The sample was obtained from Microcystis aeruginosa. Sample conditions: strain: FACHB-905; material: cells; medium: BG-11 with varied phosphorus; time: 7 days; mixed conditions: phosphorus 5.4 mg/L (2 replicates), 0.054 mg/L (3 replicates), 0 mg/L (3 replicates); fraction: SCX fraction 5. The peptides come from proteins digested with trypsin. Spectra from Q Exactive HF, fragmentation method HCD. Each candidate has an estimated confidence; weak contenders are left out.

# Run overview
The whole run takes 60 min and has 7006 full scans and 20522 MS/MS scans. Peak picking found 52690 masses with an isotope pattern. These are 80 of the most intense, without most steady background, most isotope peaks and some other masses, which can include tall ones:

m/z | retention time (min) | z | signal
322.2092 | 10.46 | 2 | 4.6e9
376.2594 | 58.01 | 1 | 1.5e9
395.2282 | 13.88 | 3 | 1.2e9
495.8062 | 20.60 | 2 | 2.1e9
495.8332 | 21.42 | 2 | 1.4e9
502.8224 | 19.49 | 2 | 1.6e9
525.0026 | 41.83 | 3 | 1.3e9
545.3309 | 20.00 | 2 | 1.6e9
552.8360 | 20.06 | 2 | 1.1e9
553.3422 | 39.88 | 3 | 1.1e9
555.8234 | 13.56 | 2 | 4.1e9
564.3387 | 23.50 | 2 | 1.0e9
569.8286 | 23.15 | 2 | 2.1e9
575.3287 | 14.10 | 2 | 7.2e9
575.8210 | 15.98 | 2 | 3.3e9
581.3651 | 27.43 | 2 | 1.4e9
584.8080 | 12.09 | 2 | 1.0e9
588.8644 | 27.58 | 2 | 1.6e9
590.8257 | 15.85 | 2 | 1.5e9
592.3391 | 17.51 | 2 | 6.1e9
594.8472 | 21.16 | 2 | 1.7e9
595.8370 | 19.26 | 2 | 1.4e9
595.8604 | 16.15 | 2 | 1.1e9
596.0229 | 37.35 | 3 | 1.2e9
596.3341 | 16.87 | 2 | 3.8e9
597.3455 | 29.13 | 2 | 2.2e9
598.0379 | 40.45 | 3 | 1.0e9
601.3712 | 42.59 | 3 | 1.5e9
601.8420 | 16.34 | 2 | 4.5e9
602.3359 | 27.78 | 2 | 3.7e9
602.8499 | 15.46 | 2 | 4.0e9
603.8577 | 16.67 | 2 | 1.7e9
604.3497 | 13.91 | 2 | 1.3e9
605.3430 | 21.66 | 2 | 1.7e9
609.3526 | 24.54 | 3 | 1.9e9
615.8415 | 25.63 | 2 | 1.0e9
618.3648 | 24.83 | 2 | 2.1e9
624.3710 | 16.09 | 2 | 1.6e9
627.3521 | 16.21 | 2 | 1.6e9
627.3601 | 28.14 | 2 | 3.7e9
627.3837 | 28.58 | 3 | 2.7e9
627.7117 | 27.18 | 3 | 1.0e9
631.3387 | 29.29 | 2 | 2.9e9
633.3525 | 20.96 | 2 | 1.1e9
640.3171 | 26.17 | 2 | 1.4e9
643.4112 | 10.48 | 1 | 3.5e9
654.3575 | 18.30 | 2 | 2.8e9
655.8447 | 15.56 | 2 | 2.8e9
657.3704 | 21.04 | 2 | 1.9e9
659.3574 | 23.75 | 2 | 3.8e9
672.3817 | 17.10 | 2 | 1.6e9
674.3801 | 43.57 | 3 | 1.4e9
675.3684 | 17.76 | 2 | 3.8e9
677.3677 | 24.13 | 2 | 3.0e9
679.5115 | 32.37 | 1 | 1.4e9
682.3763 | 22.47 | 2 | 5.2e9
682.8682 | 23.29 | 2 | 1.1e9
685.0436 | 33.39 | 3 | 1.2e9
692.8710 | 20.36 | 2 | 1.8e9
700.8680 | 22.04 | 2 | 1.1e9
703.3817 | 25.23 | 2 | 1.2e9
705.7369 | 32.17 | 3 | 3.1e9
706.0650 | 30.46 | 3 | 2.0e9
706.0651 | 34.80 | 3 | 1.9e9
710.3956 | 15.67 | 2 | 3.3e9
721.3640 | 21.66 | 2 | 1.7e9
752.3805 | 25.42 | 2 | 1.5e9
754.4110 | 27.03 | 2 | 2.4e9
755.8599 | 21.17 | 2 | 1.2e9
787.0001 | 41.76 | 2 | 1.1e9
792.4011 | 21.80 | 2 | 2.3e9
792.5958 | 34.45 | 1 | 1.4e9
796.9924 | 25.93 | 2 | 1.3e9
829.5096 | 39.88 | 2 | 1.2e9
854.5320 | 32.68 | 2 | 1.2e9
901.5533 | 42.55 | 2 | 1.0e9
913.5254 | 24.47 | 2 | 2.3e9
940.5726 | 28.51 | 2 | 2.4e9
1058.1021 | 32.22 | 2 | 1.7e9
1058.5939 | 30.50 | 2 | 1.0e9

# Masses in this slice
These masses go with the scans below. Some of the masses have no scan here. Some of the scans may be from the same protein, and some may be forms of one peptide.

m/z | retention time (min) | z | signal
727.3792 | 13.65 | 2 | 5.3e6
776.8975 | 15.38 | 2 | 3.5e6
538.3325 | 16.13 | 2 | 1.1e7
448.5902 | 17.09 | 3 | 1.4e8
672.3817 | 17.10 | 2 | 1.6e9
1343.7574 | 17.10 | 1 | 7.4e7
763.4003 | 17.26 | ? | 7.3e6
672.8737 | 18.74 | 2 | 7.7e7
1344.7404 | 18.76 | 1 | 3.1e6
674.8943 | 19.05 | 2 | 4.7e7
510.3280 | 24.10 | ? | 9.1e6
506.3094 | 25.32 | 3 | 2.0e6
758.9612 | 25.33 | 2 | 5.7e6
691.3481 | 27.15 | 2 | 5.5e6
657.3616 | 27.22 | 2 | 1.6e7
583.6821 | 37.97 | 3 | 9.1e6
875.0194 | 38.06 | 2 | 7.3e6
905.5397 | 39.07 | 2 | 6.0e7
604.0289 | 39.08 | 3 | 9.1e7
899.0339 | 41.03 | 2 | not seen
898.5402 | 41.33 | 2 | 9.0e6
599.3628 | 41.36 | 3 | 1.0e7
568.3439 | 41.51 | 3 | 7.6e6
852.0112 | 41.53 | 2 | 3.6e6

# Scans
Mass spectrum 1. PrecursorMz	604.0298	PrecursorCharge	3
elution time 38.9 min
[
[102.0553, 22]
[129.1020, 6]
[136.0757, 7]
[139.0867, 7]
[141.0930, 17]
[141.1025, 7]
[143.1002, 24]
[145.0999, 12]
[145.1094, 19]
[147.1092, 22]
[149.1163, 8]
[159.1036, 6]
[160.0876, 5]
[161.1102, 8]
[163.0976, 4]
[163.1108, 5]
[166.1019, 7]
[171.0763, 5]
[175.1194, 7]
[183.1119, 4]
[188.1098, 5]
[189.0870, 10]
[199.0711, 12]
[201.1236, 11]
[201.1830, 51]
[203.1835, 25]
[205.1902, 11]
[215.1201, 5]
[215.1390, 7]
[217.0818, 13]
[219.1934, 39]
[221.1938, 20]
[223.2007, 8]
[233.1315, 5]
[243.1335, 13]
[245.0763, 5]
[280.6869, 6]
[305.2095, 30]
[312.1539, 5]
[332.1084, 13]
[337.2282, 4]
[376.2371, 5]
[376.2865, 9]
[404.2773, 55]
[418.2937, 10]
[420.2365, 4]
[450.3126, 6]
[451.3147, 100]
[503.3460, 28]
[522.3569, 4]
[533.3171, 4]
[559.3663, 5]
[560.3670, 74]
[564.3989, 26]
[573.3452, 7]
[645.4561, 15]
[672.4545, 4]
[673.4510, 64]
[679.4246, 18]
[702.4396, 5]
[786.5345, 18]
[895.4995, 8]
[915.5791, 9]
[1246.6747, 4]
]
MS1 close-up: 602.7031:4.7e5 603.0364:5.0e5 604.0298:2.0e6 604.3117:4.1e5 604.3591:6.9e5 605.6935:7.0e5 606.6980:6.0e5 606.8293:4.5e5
Plausible peptides:
- (itraq8)-VVGLLESEDIK(itraq8)	99%
From: Septum site-determining protein MinD (minD, B0JPY3)
Peak identities: [(102.0553, "imm. E"), (189.0870, "ES-CO internal"), (199.0711, "ES-H2O internal"), (215.1390, "LE-CO internal"), (217.0818, "ES internal"), (243.1335, "LE internal"), (245.0763, "ED internal"), (305.2095, "intact tag"), (332.1084, "SED internal"), (376.2865, "a1"), (404.2773, "b1"), (451.3147, "y1"), (503.3460, "b2"), (560.3670, "b3"), (564.3989, "y2"), (645.4561, "a4"), (673.4510, "b4"), (679.4246, "y3"), (786.5345, "b5"), (895.4995, "y5"), (915.5791, "b6"), (1246.6747, "b9")]

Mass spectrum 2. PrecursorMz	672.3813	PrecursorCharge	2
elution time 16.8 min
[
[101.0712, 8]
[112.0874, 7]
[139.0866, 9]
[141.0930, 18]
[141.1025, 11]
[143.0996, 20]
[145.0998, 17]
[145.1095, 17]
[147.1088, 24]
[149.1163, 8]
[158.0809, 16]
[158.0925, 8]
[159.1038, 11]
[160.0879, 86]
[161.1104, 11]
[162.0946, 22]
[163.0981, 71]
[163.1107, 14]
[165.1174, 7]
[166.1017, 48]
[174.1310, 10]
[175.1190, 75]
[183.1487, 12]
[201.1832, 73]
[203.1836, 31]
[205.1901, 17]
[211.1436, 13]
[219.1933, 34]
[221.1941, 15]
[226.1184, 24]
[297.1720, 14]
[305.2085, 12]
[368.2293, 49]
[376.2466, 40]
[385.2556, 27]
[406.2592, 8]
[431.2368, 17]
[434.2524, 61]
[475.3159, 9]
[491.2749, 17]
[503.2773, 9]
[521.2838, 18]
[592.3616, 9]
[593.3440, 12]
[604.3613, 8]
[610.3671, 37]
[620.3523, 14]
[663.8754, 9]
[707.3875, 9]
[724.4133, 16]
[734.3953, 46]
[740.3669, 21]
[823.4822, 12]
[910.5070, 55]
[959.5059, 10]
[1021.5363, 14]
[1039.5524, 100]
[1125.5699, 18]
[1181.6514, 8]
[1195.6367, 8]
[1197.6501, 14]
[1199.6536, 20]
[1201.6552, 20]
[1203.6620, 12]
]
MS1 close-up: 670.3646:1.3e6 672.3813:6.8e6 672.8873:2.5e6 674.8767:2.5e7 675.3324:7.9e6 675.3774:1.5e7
Plausible peptides:
- (itraq8)-ESVNPQPLR	99%
From: Carboxysome shell protein CcmK (ccmK1, B0JVM2)
Peak identities: [(101.0712, "imm. Q"), (112.0874, "imm. R-NH3"), (158.0925, "y1-NH3"), (175.1190, "y1"), (183.1487, "PL-CO internal"), (211.1436, "PL internal"), (226.1184, "PQ internal"), (297.1720, "y5-NH3++"), (368.2293, "y3-NH3"), (385.2556, "y3"), (406.2592, "a1"), (434.2524, "b1"), (503.2773, "b2-H2O"), (521.2838, "b2"), (592.3616, "a3"), (593.3440, "y5-NH3"), (610.3671, "y5"), (620.3523, "b3"), (663.8754, "precursor-NH3++"), (707.3875, "y6-NH3"), (724.4133, "y6"), (734.3953, "b4"), (823.4822, "y7"), (910.5070, "y8"), (959.5059, "b6")]

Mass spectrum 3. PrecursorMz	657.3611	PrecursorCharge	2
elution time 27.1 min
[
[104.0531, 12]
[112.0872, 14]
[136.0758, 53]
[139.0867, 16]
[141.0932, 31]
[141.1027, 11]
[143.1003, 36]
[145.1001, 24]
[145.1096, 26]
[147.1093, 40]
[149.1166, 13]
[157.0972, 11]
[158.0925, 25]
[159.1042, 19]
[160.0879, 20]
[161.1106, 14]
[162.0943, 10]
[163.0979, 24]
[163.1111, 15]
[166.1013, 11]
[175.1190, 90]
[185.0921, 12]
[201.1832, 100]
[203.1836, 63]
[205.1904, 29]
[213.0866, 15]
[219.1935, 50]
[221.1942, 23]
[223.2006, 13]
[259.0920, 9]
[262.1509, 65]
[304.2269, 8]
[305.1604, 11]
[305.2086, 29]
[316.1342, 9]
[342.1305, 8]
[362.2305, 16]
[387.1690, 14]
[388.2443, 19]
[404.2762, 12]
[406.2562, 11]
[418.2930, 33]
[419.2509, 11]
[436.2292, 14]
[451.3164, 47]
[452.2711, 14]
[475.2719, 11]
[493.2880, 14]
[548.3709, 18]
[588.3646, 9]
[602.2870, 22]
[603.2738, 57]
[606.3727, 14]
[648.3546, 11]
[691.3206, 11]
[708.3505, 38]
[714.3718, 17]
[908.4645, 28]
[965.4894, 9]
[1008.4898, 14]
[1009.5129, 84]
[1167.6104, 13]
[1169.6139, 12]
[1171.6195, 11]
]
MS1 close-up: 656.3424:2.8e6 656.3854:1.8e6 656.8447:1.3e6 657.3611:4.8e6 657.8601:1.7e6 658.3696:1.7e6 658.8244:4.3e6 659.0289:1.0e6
Plausible peptides:
- (itraq8)-TSLPSMAFR	98%
From: Septum site-determining protein MinD (minD, B0JPY3)
Peak identities: [(104.0531, "imm. M"), (112.0872, "imm. R-NH3"), (158.0925, "y1-NH3"), (175.1190, "y1"), (305.1604, "y2-NH3"), (406.2562, "b1"), (493.2880, "b2"), (588.3646, "b3-H2O"), (606.3727, "b3"), (648.3546, "precursor-H2O++"), (691.3206, "y6-NH3"), (708.3505, "y6"), (908.4645, "y8")]

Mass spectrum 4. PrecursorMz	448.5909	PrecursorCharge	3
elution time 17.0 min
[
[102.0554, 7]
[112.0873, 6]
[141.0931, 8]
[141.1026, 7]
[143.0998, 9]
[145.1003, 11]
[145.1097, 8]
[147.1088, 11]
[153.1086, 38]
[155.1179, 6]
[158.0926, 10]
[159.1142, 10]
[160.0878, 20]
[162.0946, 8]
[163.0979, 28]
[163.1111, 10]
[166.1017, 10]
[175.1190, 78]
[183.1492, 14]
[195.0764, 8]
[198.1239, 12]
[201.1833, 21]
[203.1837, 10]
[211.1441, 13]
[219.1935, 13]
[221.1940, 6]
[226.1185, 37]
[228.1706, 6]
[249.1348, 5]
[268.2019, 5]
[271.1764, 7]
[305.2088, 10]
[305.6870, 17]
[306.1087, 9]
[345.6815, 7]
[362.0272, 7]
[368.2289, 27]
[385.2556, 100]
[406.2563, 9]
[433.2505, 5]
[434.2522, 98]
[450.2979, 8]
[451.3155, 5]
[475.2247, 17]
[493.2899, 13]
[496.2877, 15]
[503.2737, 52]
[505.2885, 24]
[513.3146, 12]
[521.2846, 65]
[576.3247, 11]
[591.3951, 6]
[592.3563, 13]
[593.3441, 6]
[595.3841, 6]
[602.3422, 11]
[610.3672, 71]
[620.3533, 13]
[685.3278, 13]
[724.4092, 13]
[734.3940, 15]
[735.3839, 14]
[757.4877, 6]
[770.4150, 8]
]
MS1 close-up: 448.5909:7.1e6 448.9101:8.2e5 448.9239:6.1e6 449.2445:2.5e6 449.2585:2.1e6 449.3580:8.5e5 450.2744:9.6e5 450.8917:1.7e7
Same neutral mass as scan 2, in a different charge state and at about the same time. Recurring here: that scan's b1, b2, b3, b4, y1, y3, y5 and y6.
Plausible peptides:
- (itraq8)-ESVNPQPLR	99%
From: Carboxysome shell protein CcmK (ccmK1, B0JVM2)
Peak identities: [(102.0554, "imm. E"), (112.0873, "imm. R-NH3"), (158.0926, "y1-NH3"), (175.1190, "y1"), (183.1492, "PL-CO internal"), (198.1239, "PQ-CO internal"), (211.1441, "PL internal"), (226.1185, "PQ internal"), (271.1764, "y2-NH3"), (305.6870, "y5++"), (368.2289, "y3-NH3"), (385.2556, "y3"), (406.2563, "a1"), (434.2522, "b1"), (493.2899, "a2"), (496.2877, "y4-NH3"), (503.2737, "b2-H2O"), (513.3146, "y4"), (521.2846, "b2"), (592.3563, "a3"), (593.3441, "y5-NH3"), (602.3422, "b3-H2O"), (610.3672, "y5"), (620.3533, "b3"), (724.4092, "y6"), (734.3940, "b4")]

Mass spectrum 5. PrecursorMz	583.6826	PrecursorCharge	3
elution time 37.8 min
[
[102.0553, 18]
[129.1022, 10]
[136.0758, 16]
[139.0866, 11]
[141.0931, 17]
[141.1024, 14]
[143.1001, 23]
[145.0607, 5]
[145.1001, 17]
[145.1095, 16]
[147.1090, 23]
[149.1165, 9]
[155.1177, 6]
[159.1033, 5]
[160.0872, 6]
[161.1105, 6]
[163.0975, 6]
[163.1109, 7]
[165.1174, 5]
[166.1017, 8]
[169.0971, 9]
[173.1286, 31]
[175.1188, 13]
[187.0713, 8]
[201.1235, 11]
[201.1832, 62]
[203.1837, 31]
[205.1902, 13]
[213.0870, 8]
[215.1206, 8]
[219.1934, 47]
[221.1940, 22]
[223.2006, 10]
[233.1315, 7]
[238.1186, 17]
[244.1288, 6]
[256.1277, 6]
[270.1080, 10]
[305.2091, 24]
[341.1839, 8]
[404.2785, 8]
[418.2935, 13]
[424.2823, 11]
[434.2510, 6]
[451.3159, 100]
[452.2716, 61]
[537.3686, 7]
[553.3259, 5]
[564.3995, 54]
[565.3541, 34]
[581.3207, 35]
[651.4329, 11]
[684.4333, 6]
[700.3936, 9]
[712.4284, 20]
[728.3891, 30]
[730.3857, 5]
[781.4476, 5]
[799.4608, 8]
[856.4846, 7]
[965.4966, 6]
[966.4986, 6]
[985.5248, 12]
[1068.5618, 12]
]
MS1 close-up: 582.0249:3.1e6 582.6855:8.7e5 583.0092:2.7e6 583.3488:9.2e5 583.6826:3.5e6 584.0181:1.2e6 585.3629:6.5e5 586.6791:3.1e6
Plausible peptides:
- (itraq8)-FLFSGETVLK(itraq8)	99%
From: ABC-transporter ATP-binding protein (MAE_41610, B0JS25)
Peak identities: [(102.0553, "imm. E"), (305.2091, "intact tag"), (424.2823, "a1"), (451.3159, "y1"), (537.3686, "a2"), (564.3995, "y2"), (684.4333, "a3"), (712.4284, "b3"), (781.4476, "b4-H2O"), (799.4608, "b4"), (856.4846, "b5"), (985.5248, "b6"), (1068.5618, "b7-H2O")]

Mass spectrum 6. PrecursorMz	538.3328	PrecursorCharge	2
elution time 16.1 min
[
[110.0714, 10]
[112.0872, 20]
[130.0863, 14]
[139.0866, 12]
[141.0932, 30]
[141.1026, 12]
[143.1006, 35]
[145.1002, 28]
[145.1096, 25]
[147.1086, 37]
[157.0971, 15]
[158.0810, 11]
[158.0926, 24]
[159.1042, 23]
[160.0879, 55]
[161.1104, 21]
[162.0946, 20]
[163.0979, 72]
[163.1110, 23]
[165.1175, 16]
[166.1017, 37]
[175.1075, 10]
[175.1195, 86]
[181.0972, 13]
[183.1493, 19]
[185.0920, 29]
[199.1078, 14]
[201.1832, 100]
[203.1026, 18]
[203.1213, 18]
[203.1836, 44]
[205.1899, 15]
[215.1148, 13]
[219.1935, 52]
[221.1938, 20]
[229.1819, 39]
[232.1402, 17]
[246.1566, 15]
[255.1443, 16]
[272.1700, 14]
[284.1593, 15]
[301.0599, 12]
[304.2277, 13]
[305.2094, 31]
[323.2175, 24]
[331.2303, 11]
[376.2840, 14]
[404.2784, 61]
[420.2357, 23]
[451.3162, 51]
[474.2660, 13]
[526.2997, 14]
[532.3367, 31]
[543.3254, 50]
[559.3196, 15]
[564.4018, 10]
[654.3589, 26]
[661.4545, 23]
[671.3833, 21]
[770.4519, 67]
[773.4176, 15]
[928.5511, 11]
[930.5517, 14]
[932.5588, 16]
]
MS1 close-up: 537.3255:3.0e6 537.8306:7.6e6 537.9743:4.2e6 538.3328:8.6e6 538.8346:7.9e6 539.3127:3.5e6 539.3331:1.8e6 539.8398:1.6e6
Plausible peptides:
- (itraq8)-VQPTIGR via the M+1 peak	85%
From: Urea transport system ATP-binding protein (MAE_06190, B0JPD0)
Peak identities: [(112.0872, "imm. R-NH3"), (158.0926, "y1-NH3"), (175.1195, "y1"), (215.1148, "y2-NH3"), (232.1402, "y2"), (272.1700, "y5++"), (376.2840, "a1"), (404.2784, "b1"), (526.2997, "y5-NH3"), (532.3367, "b2"), (543.3254, "y5"), (654.3589, "y6-NH3"), (671.3833, "y6")]

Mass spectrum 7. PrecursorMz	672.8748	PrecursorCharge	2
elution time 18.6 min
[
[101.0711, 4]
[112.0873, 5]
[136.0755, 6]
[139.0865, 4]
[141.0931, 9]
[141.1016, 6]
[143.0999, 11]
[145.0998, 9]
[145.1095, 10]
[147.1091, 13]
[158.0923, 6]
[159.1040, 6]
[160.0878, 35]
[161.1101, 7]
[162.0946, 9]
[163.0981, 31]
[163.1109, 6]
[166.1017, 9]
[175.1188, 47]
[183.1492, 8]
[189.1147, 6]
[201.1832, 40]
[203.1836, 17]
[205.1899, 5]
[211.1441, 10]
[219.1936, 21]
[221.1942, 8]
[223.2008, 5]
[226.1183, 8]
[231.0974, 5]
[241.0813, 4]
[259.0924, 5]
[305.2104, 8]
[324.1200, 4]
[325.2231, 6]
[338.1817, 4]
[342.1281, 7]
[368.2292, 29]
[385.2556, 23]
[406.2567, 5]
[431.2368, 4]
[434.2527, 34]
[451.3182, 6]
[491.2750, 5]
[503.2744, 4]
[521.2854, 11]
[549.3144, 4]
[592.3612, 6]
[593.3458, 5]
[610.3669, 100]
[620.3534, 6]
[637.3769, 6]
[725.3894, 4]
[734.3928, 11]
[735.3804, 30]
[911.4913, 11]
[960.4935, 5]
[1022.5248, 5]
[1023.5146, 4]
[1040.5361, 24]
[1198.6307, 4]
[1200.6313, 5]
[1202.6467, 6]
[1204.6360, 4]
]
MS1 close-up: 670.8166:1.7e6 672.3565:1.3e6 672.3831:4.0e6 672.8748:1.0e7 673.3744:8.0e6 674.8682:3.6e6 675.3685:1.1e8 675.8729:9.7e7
Relative to scan 4, this peptide measures about 0.98 Da heavier. Shared peaks include scan 4's b1, b2, b3, y1, y3 and y5. Shifted by that mass: that scan's b4 to 735.3804, y6 to 725.3894.
Plausible peptides:
- (itraq8)-ESVN(deam)PQPLR	99%
From: Carboxysome shell protein CcmK (ccmK1, B0JVM2)
Peak identities: [(101.0711, "imm. Q"), (112.0873, "imm. R-NH3"), (158.0923, "y1-NH3"), (175.1188, "y1"), (183.1492, "PL-CO internal"), (211.1441, "PL internal"), (226.1183, "PQ internal"), (305.2104, "intact tag"), (368.2292, "y3-NH3"), (385.2556, "y3"), (406.2567, "a1"), (434.2527, "b1"), (503.2744, "b2-H2O"), (521.2854, "b2"), (592.3612, "a3"), (593.3458, "y5-NH3"), (610.3669, "y5"), (620.3534, "b3"), (725.3894, "y6"), (735.3804, "b4"), (911.4913, "y8"), (960.4935, "b6")]

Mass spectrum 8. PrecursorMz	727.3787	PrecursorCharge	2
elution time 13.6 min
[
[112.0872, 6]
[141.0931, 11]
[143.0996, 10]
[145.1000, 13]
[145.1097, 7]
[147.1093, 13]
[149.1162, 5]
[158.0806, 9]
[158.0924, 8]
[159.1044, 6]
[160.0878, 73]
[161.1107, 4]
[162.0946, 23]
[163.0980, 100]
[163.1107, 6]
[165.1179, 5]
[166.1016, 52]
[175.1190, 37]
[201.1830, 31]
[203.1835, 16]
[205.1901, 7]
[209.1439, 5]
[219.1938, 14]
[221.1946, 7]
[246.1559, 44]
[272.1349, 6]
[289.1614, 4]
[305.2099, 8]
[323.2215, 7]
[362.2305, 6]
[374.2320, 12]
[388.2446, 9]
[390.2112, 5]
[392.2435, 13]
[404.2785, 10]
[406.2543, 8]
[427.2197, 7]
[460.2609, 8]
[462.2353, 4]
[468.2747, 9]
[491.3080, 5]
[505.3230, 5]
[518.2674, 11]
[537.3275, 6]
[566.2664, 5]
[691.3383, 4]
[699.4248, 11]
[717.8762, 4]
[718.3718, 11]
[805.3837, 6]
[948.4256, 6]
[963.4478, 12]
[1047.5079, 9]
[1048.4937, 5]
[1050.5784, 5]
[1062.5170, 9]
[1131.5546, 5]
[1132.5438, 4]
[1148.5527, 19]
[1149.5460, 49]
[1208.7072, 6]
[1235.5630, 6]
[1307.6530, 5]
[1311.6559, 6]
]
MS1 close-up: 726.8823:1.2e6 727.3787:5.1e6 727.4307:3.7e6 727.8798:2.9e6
Plausible peptides:
- (itraq8)-SVSAGTEAASNR	85%
From: Carboxysome shell protein CcmK (ccmK1, B0JVM2)
Peak identities: [(112.0872, "imm. R-NH3"), (158.0924, "y1-NH3"), (175.1190, "y1"), (272.1349, "y2-NH3"), (289.1614, "y2"), (305.2099, "intact tag"), (392.2435, "b1"), (491.3080, "b2"), (518.2674, "y5"), (718.3718, "precursor-H2O++"), (805.3837, "y8"), (963.4478, "y10"), (1062.5170, "y11")]

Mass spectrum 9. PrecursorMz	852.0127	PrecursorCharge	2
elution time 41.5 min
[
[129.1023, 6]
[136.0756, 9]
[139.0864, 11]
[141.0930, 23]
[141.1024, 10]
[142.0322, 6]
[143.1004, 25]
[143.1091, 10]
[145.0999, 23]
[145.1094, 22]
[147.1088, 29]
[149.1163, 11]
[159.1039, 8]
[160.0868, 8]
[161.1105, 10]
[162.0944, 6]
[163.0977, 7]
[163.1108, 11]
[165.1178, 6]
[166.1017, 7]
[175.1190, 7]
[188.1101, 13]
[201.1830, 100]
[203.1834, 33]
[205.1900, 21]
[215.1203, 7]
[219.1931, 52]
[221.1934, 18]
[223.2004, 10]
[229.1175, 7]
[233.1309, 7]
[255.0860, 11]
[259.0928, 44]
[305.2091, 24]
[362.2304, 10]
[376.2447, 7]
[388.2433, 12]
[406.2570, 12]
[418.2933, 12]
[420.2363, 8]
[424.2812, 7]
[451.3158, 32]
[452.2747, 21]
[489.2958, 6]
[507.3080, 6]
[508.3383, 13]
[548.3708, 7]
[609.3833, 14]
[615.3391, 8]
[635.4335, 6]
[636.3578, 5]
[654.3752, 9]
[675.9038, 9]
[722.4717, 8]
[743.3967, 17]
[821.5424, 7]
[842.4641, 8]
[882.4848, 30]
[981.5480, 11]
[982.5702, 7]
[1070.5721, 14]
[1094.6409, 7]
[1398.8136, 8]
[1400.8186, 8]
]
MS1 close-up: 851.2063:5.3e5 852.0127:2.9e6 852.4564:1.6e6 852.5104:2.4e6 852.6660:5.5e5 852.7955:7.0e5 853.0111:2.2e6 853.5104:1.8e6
Plausible peptides:
- (itraq8)-TTFLDVITGK(itraq8)	99%
From: Urea transport system ATP-binding protein (MAE_06190, B0JPD0)
Peak identities: [(305.2091, "intact tag"), (406.2570, "b1"), (451.3158, "y1"), (489.2958, "b2-H2O"), (507.3080, "b2"), (508.3383, "y2"), (609.3833, "y3"), (636.3578, "b3-H2O"), (654.3752, "b3"), (722.4717, "y4"), (821.5424, "y5"), (882.4848, "b5"), (981.5480, "b6"), (1094.6409, "b7")]

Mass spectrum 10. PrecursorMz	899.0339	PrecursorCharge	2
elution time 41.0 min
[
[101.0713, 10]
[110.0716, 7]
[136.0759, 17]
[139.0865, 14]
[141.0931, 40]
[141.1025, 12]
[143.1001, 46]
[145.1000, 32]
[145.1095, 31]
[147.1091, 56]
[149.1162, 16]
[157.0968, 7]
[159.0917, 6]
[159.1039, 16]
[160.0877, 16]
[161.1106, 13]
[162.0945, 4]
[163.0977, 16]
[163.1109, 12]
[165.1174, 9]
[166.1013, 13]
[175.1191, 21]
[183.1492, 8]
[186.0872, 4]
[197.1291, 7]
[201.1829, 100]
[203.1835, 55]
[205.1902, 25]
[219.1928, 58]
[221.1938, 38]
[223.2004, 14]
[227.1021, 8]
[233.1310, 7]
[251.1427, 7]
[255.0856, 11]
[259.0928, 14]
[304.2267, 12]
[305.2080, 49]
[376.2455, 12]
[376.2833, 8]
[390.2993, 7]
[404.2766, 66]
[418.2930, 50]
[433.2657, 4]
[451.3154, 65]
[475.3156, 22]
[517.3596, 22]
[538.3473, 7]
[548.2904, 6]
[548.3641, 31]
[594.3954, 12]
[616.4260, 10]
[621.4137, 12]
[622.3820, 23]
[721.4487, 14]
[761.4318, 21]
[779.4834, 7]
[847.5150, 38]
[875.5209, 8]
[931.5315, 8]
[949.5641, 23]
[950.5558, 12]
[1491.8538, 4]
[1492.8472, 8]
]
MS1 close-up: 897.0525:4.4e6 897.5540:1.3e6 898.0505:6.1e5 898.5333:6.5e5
Plausible peptides:
- (itraq8)-LGFVLDPEGIK(itraq8) via the M+1 peak	90%
From: GCN5-related N-acetyltransferase (MAE_54530, B0JGK9)
Peak identities: [(305.2080, "intact tag"), (390.2993, "a1"), (418.2930, "b1"), (451.3154, "y1"), (475.3156, "b2"), (594.3954, "a3"), (621.4137, "y3"), (622.3820, "b3"), (721.4487, "b4"), (847.5150, "y5"), (949.5641, "b6")]

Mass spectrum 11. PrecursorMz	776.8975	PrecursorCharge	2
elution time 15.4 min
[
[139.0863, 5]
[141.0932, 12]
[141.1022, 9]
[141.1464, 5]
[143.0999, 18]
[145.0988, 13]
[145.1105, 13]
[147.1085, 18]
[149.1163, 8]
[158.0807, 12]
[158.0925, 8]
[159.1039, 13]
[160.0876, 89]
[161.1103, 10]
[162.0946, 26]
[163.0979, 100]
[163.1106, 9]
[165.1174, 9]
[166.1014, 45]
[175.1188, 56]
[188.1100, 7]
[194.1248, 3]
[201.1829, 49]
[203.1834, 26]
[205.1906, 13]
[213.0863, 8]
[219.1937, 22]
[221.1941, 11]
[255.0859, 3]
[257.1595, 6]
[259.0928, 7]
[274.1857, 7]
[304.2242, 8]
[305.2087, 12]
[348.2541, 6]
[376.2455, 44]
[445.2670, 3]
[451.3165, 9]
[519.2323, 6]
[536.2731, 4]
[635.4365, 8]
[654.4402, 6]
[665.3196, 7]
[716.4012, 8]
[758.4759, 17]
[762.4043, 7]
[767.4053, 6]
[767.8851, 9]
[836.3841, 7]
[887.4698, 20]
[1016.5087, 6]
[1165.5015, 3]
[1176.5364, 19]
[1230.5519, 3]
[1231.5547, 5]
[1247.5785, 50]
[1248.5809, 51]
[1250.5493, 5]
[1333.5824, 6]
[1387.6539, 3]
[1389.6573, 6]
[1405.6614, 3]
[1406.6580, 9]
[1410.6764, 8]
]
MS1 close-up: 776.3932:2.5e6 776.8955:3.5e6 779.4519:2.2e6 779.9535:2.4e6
Plausible peptides:
- (itraq8)-AC(cam)EGNNSQLVR via the M+1 peak	99%
From: Ankyrin repeat domain-containing protein 50 (MAE_44620, B0JTI1)
Peak identities: [(158.0925, "y1-NH3"), (175.1188, "y1"), (257.1595, "y2-NH3"), (274.1857, "y2"), (305.2087, "intact tag"), (348.2541, "a1"), (376.2455, "b1"), (536.2731, "b2"), (665.3196, "b3"), (716.4012, "y6"), (767.8851, "precursor-NH3++"), (836.3841, "b5"), (887.4698, "y8"), (1016.5087, "y9"), (1165.5015, "b8"), (1176.5364, "y10")]

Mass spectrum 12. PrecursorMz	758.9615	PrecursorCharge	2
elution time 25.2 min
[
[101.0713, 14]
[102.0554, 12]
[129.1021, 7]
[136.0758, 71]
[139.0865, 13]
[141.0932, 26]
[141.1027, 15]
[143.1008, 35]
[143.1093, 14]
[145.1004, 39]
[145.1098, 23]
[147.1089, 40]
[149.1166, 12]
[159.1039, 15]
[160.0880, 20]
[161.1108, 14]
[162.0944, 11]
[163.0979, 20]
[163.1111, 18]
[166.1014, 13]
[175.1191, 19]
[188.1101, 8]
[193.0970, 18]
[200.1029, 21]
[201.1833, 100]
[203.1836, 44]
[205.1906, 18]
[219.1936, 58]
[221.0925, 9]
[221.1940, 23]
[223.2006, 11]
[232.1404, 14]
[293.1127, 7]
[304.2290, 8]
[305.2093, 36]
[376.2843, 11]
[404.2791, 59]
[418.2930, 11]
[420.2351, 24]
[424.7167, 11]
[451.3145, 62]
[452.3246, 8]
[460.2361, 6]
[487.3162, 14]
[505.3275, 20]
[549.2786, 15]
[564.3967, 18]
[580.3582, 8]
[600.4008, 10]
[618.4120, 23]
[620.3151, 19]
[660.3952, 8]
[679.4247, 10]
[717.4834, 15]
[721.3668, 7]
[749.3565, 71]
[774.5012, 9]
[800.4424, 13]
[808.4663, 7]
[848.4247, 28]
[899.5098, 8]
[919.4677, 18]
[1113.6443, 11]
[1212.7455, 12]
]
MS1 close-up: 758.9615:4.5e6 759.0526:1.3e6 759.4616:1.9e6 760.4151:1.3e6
Plausible peptides:
- (itraq8)-VTLVGYEK(itraq8)	99%
From: Carboxysome shell protein CcmK (ccmK1, B0JVM2)
Peak identities: [(102.0554, "imm. E"), (136.0758, "imm. Y"), (305.2093, "intact tag"), (376.2843, "a1"), (404.2791, "b1"), (451.3145, "y1"), (487.3162, "b2-H2O"), (505.3275, "b2"), (580.3582, "y2"), (600.4008, "b3-H2O"), (618.4120, "b3"), (717.4834, "b4"), (774.5012, "b5"), (800.4424, "y4"), (899.5098, "y5"), (1113.6443, "y7")]
Further peaks fit a co-eluting peptide: (itraq8)-DEAEVAQAGYEEDLK(itraq8), charge 3, m/z 759.05; its peaks: b2 549.2786, y2 564.3967, b3 620.3151, y3 679.4247, b4 749.3565, y4 808.4663, b5 848.4247, b6 919.4677

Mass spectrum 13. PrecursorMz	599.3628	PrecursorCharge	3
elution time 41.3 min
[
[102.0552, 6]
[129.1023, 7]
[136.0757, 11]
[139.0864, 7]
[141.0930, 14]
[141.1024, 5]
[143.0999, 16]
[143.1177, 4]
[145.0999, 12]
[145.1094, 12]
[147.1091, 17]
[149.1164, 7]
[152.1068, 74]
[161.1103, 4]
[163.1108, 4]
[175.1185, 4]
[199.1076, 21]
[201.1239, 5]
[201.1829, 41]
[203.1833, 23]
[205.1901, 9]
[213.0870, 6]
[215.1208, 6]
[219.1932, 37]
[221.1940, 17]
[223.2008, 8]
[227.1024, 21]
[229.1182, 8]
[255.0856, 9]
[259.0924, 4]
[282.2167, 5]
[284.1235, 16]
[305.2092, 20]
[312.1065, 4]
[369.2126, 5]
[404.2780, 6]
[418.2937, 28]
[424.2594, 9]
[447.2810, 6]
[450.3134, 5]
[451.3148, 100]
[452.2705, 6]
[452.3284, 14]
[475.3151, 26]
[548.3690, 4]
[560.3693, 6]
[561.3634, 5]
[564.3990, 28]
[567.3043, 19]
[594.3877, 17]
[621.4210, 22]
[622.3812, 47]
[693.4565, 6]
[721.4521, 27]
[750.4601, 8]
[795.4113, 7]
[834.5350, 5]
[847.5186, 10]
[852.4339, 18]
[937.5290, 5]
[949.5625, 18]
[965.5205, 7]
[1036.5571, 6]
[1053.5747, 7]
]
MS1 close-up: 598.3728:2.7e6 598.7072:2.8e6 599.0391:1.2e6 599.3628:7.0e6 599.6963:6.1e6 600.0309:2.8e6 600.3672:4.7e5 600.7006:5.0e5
Plausible peptides:
- (itraq8)-LGFVLDPEGIK(itraq8)	99%
From: GCN5-related N-acetyltransferase (MAE_54530, B0JGK9)
Peak identities: [(102.0552, "imm. E"), (284.1235, "PEG internal"), (305.2092, "intact tag"), (418.2937, "b1"), (424.2594, "y5++"), (451.3148, "y1"), (475.3151, "b2"), (564.3990, "y2"), (594.3877, "a3"), (621.4210, "y3"), (622.3812, "b3"), (693.4565, "a4"), (721.4521, "b4"), (750.4601, "y4"), (834.5350, "b5"), (847.5186, "y5"), (949.5625, "b6")]

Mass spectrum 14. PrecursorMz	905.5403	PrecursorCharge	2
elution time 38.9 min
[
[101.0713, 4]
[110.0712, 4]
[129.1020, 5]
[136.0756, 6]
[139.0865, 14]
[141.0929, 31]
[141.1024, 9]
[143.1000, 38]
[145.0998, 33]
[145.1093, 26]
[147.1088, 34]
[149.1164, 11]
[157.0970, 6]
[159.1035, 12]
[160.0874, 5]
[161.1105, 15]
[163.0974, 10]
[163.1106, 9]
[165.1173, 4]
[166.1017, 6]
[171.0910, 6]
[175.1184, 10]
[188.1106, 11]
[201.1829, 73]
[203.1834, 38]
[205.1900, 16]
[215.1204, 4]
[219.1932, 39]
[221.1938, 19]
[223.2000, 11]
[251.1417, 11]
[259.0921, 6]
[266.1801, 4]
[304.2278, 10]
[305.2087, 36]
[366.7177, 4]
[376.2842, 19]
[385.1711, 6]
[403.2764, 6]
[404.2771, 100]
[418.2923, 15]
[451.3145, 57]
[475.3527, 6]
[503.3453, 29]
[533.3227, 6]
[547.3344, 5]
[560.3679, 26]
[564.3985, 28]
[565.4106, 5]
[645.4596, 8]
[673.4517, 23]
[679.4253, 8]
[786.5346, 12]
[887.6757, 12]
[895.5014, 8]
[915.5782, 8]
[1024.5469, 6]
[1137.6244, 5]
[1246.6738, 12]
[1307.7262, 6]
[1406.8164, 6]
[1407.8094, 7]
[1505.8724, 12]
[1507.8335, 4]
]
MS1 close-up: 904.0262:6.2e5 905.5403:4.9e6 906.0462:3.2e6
Same neutral mass as scan 1, in a different charge state and at about the same time. The peaks in common include scan 1's b4, b5, b6, b9, y1, y2, y3 and y5.
Plausible peptides:
- (itraq8)-VVGLLESEDIK(itraq8)	99%
From: Septum site-determining protein MinD (minD, B0JPY3)
Peak identities: [(305.2087, "intact tag"), (376.2842, "a1"), (404.2771, "b1"), (451.3145, "y1"), (475.3527, "a2"), (503.3453, "b2"), (560.3679, "b3"), (564.3985, "y2"), (645.4596, "a4"), (673.4517, "b4"), (679.4253, "y3"), (786.5346, "b5"), (895.5014, "y5"), (915.5782, "b6"), (1024.5469, "y6"), (1137.6244, "y7"), (1246.6738, "b9"), (1307.7262, "y9")]

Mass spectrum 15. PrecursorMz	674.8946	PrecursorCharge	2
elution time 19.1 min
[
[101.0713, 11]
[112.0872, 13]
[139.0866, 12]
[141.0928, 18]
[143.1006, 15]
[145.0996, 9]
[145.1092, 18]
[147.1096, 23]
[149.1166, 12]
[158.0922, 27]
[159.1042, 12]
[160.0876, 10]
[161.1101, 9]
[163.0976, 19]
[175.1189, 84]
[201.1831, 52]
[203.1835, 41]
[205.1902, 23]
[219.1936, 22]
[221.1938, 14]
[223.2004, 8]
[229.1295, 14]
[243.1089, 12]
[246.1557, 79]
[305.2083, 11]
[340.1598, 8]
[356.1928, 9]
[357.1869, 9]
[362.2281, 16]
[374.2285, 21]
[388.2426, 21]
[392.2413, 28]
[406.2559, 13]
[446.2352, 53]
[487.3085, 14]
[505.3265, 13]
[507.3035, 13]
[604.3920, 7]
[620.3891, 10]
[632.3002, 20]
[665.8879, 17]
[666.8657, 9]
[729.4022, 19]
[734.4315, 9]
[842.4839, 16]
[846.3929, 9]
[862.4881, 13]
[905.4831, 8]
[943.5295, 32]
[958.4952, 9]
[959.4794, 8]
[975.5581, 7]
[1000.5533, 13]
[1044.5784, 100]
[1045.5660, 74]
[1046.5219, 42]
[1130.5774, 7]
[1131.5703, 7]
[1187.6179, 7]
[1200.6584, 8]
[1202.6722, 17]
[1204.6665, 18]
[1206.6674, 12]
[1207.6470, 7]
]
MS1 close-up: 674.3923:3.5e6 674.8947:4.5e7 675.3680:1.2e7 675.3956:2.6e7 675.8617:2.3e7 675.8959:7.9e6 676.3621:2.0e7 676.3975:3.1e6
Plausible peptides:
- (itraq8)-TTINQLQAR	99%
From: DUF29 domain-containing protein (MAE_22520, B0JG69)
Peak identities: [(101.0713, "imm. Q"), (112.0872, "imm. R-NH3"), (158.0922, "y1-NH3"), (175.1189, "y1"), (229.1295, "y2-NH3"), (246.1557, "y2"), (356.1928, "INQ internal"), (357.1869, "y3-NH3"), (406.2559, "b1"), (507.3035, "b2"), (620.3891, "b3"), (665.8879, "precursor-H2O++"), (729.4022, "y6"), (734.4315, "b4"), (842.4839, "y7"), (862.4881, "b5"), (943.5295, "y8")]

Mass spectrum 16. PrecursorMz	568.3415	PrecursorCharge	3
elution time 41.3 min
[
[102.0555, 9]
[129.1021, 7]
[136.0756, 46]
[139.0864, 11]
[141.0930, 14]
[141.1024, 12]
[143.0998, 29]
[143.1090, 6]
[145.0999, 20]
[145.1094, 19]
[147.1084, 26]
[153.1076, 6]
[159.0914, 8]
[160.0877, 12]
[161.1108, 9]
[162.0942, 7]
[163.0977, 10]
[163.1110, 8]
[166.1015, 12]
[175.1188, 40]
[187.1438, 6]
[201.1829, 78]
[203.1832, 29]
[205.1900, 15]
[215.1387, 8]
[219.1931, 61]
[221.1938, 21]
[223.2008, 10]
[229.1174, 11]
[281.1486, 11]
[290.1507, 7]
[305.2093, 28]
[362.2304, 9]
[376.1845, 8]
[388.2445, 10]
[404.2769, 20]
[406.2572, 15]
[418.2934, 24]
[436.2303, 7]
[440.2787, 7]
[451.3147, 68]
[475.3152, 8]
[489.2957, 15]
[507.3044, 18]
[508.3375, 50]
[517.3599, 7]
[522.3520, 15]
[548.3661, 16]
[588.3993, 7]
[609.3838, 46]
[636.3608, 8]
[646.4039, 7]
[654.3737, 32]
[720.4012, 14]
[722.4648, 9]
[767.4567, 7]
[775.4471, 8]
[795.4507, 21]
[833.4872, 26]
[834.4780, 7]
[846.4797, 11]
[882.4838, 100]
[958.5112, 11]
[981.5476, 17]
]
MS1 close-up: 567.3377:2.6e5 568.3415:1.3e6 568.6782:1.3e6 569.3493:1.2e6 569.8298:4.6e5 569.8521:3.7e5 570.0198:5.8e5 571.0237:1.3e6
Same neutral mass as scan 9, at another charge and at about the same time. Shared peaks include that scan's b2, b3, b5, b6, y1, y2, y3 and y4.
Plausible peptides:
- (itraq8)-TTFLDVITGK(itraq8)	99%
From: Urea transport system ATP-binding protein (MAE_06190, B0JPD0)
Peak identities: [(305.2093, "intact tag"), (376.1845, "FLD internal"), (406.2572, "b1"), (451.3147, "y1"), (489.2957, "b2-H2O"), (507.3044, "b2"), (508.3375, "y2"), (609.3838, "y3"), (636.3608, "b3-H2O"), (654.3737, "b3"), (722.4648, "y4"), (767.4567, "b4"), (882.4838, "b5"), (981.5476, "b6")]

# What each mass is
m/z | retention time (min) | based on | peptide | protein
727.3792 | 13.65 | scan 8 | (itraq8)-SVSAGTEAASNR | ccmK1
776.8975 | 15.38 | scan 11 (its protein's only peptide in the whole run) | (itraq8)-AC(cam)EGNNSQLVR via the M+1 peak | Ankyrin repeat domain-containing protein 50 (B0JTI1) (rests on one peptide)
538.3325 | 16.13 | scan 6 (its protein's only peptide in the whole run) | (itraq8)-VQPTIGR via the M+1 peak | Urea transport system ATP-binding protein (B0JPD0) (rests on one peptide)
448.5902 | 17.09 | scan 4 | (itraq8)-ESVNPQPLR | ccmK1
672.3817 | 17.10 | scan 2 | (itraq8)-ESVNPQPLR | ccmK1
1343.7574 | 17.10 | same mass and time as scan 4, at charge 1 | (itraq8)-ESVNPQPLR | ccmK1
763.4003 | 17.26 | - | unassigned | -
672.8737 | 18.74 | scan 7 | (itraq8)-ESVN(deam)PQPLR | ccmK1
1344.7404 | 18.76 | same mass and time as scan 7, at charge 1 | (itraq8)-ESVN(deam)PQPLR | ccmK1
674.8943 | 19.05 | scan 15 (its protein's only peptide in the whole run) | (itraq8)-TTINQLQAR | DUF29 domain-containing protein (B0JG69) (rests on one peptide)
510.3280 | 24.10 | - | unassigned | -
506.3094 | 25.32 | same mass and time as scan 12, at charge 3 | (itraq8)-VTLVGYEK(itraq8) | ccmK1
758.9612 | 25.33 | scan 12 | (itraq8)-VTLVGYEK(itraq8) | ccmK1
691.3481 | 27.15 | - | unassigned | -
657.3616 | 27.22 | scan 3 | (itraq8)-TSLPSMAFR | minD
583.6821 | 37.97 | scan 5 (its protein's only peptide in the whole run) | (itraq8)-FLFSGETVLK(itraq8) | ABC-transporter ATP-binding protein (B0JS25) (rests on one peptide)
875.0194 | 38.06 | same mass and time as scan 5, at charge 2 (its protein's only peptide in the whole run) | (itraq8)-FLFSGETVLK(itraq8) | ABC-transporter ATP-binding protein (B0JS25) (rests on one peptide)
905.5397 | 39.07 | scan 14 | (itraq8)-VVGLLESEDIK(itraq8) | minD
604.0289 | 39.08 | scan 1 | (itraq8)-VVGLLESEDIK(itraq8) | minD
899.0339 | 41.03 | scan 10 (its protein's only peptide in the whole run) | (itraq8)-LGFVLDPEGIK(itraq8) via the M+1 peak | GCN5-related N-acetyltransferase (B0JGK9) (rests on one peptide)
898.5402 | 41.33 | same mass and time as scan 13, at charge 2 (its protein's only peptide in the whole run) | (itraq8)-LGFVLDPEGIK(itraq8) | GCN5-related N-acetyltransferase (B0JGK9) (rests on one peptide)
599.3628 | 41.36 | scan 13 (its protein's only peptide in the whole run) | (itraq8)-LGFVLDPEGIK(itraq8) | GCN5-related N-acetyltransferase (B0JGK9) (rests on one peptide)
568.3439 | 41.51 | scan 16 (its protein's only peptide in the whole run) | (itraq8)-TTFLDVITGK(itraq8) | Urea transport system ATP-binding protein (B0JPD0) (rests on one peptide)
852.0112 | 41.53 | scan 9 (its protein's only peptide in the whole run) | (itraq8)-TTFLDVITGK(itraq8) | Urea transport system ATP-binding protein (B0JPD0) (rests on one peptide)

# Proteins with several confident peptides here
- Scans 1, 3 and 14: 2 peptides of Septum site-determining protein MinD (minD, B0JPY3). These scans cover residues 155-165 and 224-232 of its 266 residues.
- Scans 2, 4, 7, 8 and 12: 3 peptides of Carboxysome shell protein CcmK (ccmK1, B0JVM2). These scans cover residues 29-36, 56-67 and 103-111 of its 113 residues.
- Scans 6, 9 and 16: 2 peptides of Urea transport system ATP-binding protein (MAE_06190, B0JPD0). These scans cover residues 45-61 of its 248 residues.